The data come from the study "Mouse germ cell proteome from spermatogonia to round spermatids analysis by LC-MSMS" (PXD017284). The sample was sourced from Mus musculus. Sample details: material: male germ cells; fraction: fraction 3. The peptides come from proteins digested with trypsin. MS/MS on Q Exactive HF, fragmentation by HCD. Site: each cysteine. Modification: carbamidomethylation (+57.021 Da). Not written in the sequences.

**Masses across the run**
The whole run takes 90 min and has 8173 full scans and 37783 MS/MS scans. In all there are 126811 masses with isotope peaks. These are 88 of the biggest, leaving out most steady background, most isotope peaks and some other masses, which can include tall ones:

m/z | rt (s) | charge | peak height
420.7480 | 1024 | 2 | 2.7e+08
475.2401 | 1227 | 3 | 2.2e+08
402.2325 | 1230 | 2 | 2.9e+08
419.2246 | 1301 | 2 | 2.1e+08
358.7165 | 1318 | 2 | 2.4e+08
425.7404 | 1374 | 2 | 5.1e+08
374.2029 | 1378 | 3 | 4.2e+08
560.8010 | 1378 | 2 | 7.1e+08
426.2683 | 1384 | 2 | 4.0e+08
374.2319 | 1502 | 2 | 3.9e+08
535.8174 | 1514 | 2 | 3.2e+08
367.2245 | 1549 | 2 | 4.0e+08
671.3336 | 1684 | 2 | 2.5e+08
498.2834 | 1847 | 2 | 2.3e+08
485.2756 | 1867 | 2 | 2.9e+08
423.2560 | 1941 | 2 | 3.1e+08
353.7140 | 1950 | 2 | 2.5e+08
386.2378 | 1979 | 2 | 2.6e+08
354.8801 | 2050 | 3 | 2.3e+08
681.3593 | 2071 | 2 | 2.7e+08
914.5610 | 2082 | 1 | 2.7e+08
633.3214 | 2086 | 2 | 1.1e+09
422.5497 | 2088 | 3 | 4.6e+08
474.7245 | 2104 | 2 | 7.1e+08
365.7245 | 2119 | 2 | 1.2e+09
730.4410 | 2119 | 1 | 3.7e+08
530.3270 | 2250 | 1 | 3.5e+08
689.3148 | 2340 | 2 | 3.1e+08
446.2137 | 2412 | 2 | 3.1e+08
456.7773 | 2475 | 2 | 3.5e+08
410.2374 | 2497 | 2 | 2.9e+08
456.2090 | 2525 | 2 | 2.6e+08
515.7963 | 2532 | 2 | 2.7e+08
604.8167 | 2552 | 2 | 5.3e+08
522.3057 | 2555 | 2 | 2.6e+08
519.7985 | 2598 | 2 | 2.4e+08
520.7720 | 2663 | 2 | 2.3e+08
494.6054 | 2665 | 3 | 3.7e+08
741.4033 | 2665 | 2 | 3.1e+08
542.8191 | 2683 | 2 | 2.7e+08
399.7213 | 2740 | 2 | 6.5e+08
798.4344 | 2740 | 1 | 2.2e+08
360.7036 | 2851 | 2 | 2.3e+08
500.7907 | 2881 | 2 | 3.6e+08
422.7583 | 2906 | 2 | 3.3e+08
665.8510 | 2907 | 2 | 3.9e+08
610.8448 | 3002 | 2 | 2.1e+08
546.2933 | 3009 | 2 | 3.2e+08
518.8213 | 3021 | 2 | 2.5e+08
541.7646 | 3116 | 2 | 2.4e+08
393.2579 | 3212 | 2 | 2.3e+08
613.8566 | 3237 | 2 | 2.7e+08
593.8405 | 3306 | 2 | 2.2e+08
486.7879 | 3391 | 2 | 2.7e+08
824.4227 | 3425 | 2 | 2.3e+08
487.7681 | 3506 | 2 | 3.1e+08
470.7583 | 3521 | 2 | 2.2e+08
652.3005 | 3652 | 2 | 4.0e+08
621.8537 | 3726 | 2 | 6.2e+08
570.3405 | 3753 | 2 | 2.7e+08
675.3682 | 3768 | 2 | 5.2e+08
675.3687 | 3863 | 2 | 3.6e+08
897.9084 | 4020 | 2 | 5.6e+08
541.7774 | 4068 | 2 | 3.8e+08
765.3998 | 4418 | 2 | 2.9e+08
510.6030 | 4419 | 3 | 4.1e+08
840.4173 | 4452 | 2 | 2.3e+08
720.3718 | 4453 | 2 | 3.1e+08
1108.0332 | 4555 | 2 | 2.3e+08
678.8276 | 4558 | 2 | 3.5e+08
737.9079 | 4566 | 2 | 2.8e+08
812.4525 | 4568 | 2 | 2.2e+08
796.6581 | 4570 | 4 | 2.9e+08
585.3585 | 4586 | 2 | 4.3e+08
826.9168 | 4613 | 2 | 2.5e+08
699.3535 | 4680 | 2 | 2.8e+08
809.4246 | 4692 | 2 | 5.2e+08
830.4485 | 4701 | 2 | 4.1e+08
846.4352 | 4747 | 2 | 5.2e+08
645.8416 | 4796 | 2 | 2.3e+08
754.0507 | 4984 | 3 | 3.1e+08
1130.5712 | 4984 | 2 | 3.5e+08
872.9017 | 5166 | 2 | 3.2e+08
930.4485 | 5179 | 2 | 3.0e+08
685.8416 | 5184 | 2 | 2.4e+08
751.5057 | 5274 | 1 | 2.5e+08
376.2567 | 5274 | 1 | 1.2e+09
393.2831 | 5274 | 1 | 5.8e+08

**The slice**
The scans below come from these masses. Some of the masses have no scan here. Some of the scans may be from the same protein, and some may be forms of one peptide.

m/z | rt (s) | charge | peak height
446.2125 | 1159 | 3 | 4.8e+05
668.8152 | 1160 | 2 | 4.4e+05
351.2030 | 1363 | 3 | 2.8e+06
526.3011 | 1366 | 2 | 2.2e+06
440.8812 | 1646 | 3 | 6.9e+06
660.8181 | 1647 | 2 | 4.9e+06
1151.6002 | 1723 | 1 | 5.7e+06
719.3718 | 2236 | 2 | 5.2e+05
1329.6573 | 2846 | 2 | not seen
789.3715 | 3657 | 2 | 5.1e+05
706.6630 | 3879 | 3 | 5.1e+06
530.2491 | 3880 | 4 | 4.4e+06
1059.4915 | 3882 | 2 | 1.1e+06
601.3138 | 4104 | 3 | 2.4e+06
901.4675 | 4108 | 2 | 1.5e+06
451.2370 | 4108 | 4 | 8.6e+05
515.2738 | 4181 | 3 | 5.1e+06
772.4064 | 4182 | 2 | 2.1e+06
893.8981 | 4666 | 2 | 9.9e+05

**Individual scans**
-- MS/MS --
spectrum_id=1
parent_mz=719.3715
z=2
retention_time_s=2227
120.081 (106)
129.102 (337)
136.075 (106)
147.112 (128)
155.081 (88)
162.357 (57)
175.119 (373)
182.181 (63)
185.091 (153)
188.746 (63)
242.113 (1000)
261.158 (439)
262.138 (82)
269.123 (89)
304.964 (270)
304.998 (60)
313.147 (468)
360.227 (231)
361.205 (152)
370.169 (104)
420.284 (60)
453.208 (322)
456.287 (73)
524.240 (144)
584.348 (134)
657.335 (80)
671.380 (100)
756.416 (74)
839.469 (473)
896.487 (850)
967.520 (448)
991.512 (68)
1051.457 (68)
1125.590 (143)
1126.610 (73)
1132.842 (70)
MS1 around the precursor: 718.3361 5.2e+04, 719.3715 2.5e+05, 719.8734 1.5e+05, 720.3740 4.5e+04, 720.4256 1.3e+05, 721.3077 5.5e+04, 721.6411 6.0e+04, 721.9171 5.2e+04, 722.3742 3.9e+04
Matched peaks: 175.119 -> y1 +R, 584.348 -> y6, 671.380 -> y7 +S, 839.469 -> y9 +PA, 896.487 -> y10 +G, 967.520 -> y11 +A, 1125.590 -> y13 +GT, 185.091 -> b2 +[Acetyl]-AA, 242.113 -> b3 +G, 313.147 -> b4 +A, 370.169 -> b5 +G, 453.208 -> b6-18, 524.240 -> b7-18, 155.081 -> internal GP
Best candidate: [Acetyl]-AAGAGTAGPASGPGVVR, confident, 99%

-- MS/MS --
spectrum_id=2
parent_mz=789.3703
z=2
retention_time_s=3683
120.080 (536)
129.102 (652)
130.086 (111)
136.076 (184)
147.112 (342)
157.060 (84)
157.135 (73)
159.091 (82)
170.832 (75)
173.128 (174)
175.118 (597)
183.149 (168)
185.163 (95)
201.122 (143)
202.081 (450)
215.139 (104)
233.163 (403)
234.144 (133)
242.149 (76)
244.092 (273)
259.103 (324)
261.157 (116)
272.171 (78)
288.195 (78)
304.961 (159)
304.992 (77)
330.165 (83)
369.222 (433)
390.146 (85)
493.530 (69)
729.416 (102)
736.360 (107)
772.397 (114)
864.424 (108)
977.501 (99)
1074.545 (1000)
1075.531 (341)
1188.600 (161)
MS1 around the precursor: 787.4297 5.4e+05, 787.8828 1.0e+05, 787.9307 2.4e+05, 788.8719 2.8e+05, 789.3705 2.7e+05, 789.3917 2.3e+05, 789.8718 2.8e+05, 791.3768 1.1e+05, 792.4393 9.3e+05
Matched peaks: 175.118 -> y1 +R, 736.360 -> y6, 864.424 -> y7 +Q, 977.501 -> y8 +I, 1074.545 -> y9 +P, 1188.600 -> y10 +N, 202.081 -> b2 +NS, 259.103 -> b3 +G, 390.146 -> b4 +M, 330.165 -> internal TEV
Best candidate: NSGMNPIQTMTEVR, confident, 99%

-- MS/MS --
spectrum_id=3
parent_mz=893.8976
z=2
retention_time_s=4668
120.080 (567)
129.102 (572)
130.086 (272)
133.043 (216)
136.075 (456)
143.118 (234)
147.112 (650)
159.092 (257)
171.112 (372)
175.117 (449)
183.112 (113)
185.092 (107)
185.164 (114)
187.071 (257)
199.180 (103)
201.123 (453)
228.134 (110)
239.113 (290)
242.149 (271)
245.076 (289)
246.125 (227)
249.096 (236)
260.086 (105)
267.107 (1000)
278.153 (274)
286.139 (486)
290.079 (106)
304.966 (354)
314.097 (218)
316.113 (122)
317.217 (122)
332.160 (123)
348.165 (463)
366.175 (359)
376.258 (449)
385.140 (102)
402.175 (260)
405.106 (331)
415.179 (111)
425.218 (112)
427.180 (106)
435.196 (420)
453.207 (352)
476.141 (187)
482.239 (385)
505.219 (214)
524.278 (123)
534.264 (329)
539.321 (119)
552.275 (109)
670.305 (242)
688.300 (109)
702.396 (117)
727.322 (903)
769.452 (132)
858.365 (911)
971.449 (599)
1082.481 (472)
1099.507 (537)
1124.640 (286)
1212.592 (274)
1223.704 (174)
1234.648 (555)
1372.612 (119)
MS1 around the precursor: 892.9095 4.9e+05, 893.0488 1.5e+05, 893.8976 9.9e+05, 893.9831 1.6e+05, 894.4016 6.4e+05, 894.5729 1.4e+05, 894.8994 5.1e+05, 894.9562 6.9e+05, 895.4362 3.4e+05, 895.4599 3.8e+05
Matched peaks: 147.112 -> y1 +K, 278.153 -> y2 +M, 425.218 -> y3 +F, 482.239 -> y4 +G, 670.305 -> y6 +GM, 727.322 -> y7 +G, 858.365 -> y8 +M, 971.449 -> y9 +I, 1099.507 -> y10 +Q, 1212.592 -> y11 +I, 1372.612 -> y12 +C, 171.112 -> b2 +VA, 286.139 -> b3 +D, 415.179 -> b4 +E, 688.300 -> b6 +CI, 129.102 -> y1-18, 130.086 -> y1-17, 1082.481 -> y10-17, 143.118 -> a2, 316.113 -> internal ADE, 405.106 -> internal DEC, 476.141 -> internal ADEC, 120.080 -> immonium F, 133.043 -> immonium C(cam)
Best candidate: VADECIQIMGGMGFMK, confident, 99%

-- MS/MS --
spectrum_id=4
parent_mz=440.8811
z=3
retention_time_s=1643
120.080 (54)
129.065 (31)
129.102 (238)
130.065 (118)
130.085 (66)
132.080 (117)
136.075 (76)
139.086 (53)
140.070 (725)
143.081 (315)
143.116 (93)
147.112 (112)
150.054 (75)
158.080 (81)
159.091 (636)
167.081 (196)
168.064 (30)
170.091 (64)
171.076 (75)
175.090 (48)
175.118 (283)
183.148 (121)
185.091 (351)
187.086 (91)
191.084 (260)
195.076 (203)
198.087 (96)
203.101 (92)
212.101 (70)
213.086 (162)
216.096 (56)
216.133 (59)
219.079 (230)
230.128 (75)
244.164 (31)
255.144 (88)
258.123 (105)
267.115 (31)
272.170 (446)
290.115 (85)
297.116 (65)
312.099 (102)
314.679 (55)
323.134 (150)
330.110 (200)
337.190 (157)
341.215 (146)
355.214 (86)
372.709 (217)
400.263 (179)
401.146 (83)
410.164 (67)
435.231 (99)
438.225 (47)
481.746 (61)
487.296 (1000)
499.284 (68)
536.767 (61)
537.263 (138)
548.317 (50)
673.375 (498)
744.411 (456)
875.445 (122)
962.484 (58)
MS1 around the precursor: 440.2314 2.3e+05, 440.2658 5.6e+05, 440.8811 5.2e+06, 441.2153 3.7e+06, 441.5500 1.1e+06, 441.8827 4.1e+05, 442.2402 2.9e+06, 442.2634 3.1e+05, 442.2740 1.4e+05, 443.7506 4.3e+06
Matched peaks: 175.118 -> y1 +R, 272.170 -> y2 +P, 400.263 -> y3 +K, 487.296 -> y4 +S, 673.375 -> y5 +W, 337.190 -> y5^2+, 744.411 -> y6 +A, 372.709 -> y6^2+, 875.445 -> y7 +M, 438.225 -> y7^2+, 962.484 -> y8 +S, 481.746 -> y8^2+, 255.144 -> y2-17, 536.767 -> y9-18^2+, 537.263 -> y9-17^2+, 213.086 -> b2-18, 203.101 -> a2, 191.084 -> internal SM-28, 198.087 -> internal QS-18, 216.096 -> internal QS, 216.133 -> internal SK, 219.079 -> internal SM, 230.128 -> internal AW-28, 258.123 -> internal AW, 290.115 -> internal SMA, 159.091 -> immonium W
Best candidate: ETQSMAWSKPR, confident, 99%

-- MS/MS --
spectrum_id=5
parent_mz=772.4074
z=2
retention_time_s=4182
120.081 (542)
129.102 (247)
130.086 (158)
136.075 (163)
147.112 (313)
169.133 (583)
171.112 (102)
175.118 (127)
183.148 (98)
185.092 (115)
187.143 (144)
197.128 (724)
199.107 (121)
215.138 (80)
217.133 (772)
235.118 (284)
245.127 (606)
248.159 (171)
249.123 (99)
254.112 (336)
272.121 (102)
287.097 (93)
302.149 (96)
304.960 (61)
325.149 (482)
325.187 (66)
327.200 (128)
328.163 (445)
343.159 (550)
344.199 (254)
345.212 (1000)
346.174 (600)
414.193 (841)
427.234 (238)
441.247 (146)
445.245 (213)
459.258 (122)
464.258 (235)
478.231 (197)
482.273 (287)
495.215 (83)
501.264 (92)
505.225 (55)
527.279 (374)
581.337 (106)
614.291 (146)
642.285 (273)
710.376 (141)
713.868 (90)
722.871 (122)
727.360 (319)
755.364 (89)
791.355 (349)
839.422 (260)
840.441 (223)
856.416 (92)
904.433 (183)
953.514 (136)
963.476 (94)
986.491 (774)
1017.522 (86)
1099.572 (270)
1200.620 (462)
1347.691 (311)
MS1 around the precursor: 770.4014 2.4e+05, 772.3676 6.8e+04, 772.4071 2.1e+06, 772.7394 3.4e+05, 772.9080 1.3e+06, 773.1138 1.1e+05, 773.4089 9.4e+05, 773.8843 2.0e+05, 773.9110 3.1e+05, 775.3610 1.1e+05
Matched peaks: 147.112 -> y1 +K, 248.159 -> y2 +T, 345.212 -> y3 +P, 482.273 -> y4 +H, 581.337 -> y5 +V, 710.376 -> y6 +E, 839.422 -> y7 +E, 986.491 -> y8 +F, 1099.572 -> y9 +I, 1200.620 -> y10 +T, 1347.691 -> y11 +F, 722.871 -> y12^2+ +P, 197.128 -> b2 +VP, 344.199 -> b3 +F, 445.245 -> b4 +T, 963.476 -> b8, 129.102 -> y1-18, 130.086 -> y1-17, 327.200 -> y3-18, 464.258 -> y4-18, 713.868 -> y12-18^2+, 427.234 -> b4-18, 169.133 -> a2, 171.112 -> internal PT-28, 187.143 -> internal TI-28, 199.107 -> internal PT, 215.138 -> internal TI, 217.133 -> internal PF-28, 235.118 -> internal HP, 245.127 -> internal PF, 249.123 -> internal FT, 328.163 -> internal PFT-18, 346.174 -> internal PFT, 459.258 -> internal PFTI, 495.215 -> internal EEVH, 505.225 -> internal FEEV, 120.081 -> immonium F
Best candidate: VPFTIFEEVHPTK, confident, 99%

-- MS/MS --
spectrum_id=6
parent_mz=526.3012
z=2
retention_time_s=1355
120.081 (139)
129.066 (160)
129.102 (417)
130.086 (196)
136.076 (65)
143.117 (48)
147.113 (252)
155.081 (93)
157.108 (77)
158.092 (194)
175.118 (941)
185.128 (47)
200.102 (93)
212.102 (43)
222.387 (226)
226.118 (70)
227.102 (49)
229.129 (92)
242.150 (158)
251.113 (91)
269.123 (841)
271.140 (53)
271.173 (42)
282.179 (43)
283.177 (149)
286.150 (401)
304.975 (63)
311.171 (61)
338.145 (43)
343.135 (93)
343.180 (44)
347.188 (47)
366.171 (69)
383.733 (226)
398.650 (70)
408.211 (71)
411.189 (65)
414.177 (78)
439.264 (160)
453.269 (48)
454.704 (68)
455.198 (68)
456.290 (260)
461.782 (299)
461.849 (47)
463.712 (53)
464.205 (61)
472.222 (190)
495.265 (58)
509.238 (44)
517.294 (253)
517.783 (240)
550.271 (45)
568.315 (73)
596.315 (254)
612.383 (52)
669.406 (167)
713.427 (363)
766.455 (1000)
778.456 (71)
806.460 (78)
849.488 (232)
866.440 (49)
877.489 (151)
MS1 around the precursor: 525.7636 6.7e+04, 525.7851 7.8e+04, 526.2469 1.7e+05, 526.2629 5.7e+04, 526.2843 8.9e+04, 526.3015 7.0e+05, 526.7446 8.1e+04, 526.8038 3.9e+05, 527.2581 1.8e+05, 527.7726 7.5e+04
Matched peaks: 175.118 -> y1 +R, 456.290 -> y4 +PLA, 612.383 -> y6 +GV, 669.406 -> y7 +G, 766.455 -> y8 +P, 383.733 -> y8^2+, 461.782 -> y9^2+ +R, 286.150 -> b2 +ER, 596.315 -> b6, 347.188 -> b7^2+ +P, 806.460 -> b8 +L, 877.489 -> b9 +A, 157.108 -> y1-18, 158.092 -> y1-17, 229.129 -> y2-17, 439.264 -> y4-17, 453.269 -> y9-17^2+, 269.123 -> b2-17, 778.456 -> a8, 849.488 -> a9, 517.294 -> parent-18^2+, 155.081 -> internal PG, 185.128 -> internal LA, 212.102 -> internal PGG, 282.179 -> internal PLA, 311.171 -> internal PGGV
Best candidate: ERPGGVPLAR, confident, 99%

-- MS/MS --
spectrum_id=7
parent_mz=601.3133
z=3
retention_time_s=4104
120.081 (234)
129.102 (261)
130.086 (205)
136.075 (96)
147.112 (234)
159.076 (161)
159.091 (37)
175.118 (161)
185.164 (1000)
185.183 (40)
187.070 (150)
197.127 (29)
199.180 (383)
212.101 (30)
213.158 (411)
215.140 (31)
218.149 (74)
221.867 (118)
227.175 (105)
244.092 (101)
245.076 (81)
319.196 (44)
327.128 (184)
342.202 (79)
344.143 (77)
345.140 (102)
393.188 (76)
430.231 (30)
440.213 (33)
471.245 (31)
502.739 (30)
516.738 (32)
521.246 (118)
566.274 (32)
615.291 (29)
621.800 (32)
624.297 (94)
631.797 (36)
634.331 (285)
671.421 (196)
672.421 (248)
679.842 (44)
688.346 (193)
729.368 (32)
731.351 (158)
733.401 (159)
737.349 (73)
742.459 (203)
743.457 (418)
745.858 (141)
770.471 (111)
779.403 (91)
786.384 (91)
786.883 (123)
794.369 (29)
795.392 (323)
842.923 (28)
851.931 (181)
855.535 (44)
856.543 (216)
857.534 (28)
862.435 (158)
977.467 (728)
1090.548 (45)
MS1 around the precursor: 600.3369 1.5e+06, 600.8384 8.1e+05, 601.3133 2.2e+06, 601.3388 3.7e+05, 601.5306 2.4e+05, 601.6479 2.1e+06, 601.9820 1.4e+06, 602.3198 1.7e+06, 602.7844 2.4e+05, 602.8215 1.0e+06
Matched peaks: 147.112 -> y1 +K, 218.149 -> y2 +A, 319.196 -> y3 +T, 770.471 -> y7, 631.797 -> y11^2+, 688.346 -> y12^2+ +I, 745.858 -> y13^2+ +D, 795.392 -> y14^2+ +V, 851.931 -> y15^2+ +L, 213.158 -> b2 +VL, 129.102 -> y1-18, 130.086 -> y1-17, 430.231 -> y4-17, 566.274 -> y10-17^2+, 737.349 -> y13-17^2+, 786.384 -> y14-18^2+, 786.883 -> y14-17^2+, 842.923 -> y15-18^2+, 185.164 -> a2
Best candidate: VLVDINNPEPLIQTAK + a calcium ion in place of two protons (+37.947 Da) (site open), fairly confident, 90%

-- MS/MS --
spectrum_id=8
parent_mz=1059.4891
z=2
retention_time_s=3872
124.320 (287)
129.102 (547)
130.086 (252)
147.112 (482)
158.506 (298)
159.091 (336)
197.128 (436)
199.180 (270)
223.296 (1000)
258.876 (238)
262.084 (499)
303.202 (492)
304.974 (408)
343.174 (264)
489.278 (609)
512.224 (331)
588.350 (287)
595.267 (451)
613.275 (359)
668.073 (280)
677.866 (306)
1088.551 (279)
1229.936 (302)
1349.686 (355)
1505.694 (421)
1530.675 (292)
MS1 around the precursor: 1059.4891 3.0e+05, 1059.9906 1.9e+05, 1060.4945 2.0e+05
Matched peaks: 147.112 -> y1 +K, 303.202 -> y3 +GV, 489.278 -> y4 +W, 588.350 -> y5 +V, 1505.694 -> y12, 262.084 -> b2 +TC, 512.224 -> b4 +IH, 613.275 -> b5 +T, 129.102 -> y1-18, 130.086 -> y1-17, 595.267 -> b5-18, 343.174 -> internal VWG, 159.091 -> immonium W
Best candidate: TCIHTFFDHQDQVWGVK, fairly confident, 90%

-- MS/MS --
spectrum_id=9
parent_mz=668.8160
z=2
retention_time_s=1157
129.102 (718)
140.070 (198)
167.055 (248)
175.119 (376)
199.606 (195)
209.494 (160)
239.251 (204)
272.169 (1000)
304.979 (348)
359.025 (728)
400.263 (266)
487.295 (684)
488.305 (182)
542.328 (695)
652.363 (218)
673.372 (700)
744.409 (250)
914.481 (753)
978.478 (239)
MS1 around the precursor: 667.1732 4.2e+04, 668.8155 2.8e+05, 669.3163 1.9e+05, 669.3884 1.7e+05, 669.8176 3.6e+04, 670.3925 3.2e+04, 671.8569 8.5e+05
Against scan 4, the neutral mass is about 16.00 Da heavier. The peaks in common include that scan's y1, y2, y3, y4, y5 and y6. Shifted by that mass: scan 4's y8 to 978.478.
Matched peaks: 175.119 -> y1 +R, 272.169 -> y2 +P, 400.263 -> y3 +K, 487.295 -> y4 +S, 673.372 -> y5 +W, 744.409 -> y6 +A, 978.478 -> y8 +SM[Oxidation], 914.481 -> y8-64
Best candidate: ETQSM[Oxidation]AWSKPR, confident, 99%

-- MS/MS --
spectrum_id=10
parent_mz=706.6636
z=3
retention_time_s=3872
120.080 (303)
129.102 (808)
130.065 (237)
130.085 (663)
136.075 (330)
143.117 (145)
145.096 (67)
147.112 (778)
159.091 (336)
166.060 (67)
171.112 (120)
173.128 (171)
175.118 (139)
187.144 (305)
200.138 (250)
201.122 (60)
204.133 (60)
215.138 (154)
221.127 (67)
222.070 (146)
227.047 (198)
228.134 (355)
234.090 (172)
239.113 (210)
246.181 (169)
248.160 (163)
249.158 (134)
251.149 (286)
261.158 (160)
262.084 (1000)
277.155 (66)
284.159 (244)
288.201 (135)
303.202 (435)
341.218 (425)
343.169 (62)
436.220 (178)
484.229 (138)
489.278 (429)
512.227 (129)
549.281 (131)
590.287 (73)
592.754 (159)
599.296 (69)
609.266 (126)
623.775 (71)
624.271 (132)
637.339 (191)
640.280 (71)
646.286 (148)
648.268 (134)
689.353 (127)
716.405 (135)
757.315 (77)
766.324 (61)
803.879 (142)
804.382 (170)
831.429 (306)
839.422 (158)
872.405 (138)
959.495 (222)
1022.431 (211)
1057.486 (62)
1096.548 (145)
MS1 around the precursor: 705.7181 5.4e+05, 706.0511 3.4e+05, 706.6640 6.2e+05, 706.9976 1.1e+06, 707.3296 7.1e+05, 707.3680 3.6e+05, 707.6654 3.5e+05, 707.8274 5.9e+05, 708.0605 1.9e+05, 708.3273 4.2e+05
Same neutral mass as scan 8, at another charge and at about the same time. The peaks in common include that scan's b2, b4, y1, y3 and y4.
Matched peaks: 147.112 -> y1 +K, 246.181 -> y2 +V, 303.202 -> y3 +G, 489.278 -> y4 +W, 716.405 -> y6 +QV, 831.429 -> y7 +D, 959.495 -> y8 +Q, 1096.548 -> y9 +H, 803.879 -> y13^2+, 872.405 -> y14^2+ +H, 262.084 -> b2 +TC, 512.227 -> b4 +IH, 1022.431 -> b8, 129.102 -> y1-18, 130.085 -> y1-17, 757.315 -> b12-17^2+, 234.090 -> a2, 484.229 -> a4, 200.138 -> internal QV-28, 228.134 -> internal QV, 239.113 -> internal HT, 251.149 -> internal IH, 120.080 -> immonium F, 159.091 -> immonium W, 804.382 -> y13^2+ iso1
Best candidate: TCIHTFFDHQDQVWGVK, confident, 99%

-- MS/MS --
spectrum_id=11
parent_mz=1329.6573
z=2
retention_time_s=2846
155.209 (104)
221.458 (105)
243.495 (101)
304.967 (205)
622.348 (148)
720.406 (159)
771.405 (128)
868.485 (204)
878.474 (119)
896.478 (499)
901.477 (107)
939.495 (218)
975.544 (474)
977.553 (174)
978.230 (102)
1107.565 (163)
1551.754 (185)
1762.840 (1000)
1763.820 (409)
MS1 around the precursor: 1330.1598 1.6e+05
Matched peaks: 771.405 -> y8, 939.495 -> y10 +PA, 1551.754 -> y17, 1762.840 -> y19 +PN, 896.478 -> b9, 1107.565 -> b11 +PN, 878.474 -> b9-18, 868.485 -> a9
Best candidate: SLGSLTSLHPNPGEGSGQPAPAAGTQAR, tentative, 60%

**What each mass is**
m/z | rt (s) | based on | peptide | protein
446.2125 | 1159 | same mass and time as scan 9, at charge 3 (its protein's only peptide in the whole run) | ETQSM[Oxidation]AWSKPR | Timm23 (rests on one peptide)
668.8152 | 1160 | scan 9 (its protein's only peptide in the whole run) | ETQSM[Oxidation]AWSKPR | Timm23 (rests on one peptide)
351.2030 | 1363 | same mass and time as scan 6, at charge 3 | ERPGGVPLAR | Espl1
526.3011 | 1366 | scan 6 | ERPGGVPLAR | Espl1
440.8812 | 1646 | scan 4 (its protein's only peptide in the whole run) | ETQSMAWSKPR | Timm23 (rests on one peptide)
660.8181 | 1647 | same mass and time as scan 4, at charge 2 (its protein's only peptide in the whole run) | ETQSMAWSKPR | Timm23 (rests on one peptide)
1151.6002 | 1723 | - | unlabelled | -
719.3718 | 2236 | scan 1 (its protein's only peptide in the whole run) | [Acetyl]-AAGAGTAGPASGPGVVR | Terf2 (rests on one peptide)
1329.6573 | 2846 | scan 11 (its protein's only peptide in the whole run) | SLGSLTSLHPNPGEGSGQPAPAAGTQAR (uncertain) | Znf219, if the peptide is right (rests on one peptide)
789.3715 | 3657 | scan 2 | NSGMNPIQTMTEVR | Cct5
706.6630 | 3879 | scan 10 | TCIHTFFDHQDQVWGVK | Skic8
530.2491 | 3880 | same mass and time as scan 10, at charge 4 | TCIHTFFDHQDQVWGVK | Skic8
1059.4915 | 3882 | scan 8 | TCIHTFFDHQDQVWGVK | Skic8
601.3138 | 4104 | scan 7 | VLVDINNPEPLIQTAK + a calcium ion in place of two protons (+37.947 Da) (site open) | Cct5
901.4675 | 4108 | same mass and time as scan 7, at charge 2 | VLVDINNPEPLIQTAK + a calcium ion in place of two protons (+37.947 Da) (site open) | Cct5
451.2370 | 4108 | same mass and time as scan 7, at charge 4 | VLVDINNPEPLIQTAK, carrying a calcium ion in place of two protons (+37.947 Da) at an undetermined site | Cct5
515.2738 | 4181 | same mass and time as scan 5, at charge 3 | VPFTIFEEVHPTK | Espl1
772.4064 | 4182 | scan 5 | VPFTIFEEVHPTK | Espl1
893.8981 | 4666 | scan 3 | VADECIQIMGGMGFMK | Acadvl

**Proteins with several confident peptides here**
- Scans 2 and 7: 2 peptides of T-complex protein 1 subunit epsilon (Cct5, P80316). These scans cover residues 155-170 and 465-478 of its 541 residues.
- Scans 5 and 6: 2 peptides of Separin (Espl1, P60330). These scans cover residues 1355-1367 and 1659-1668 of its 2118 residues.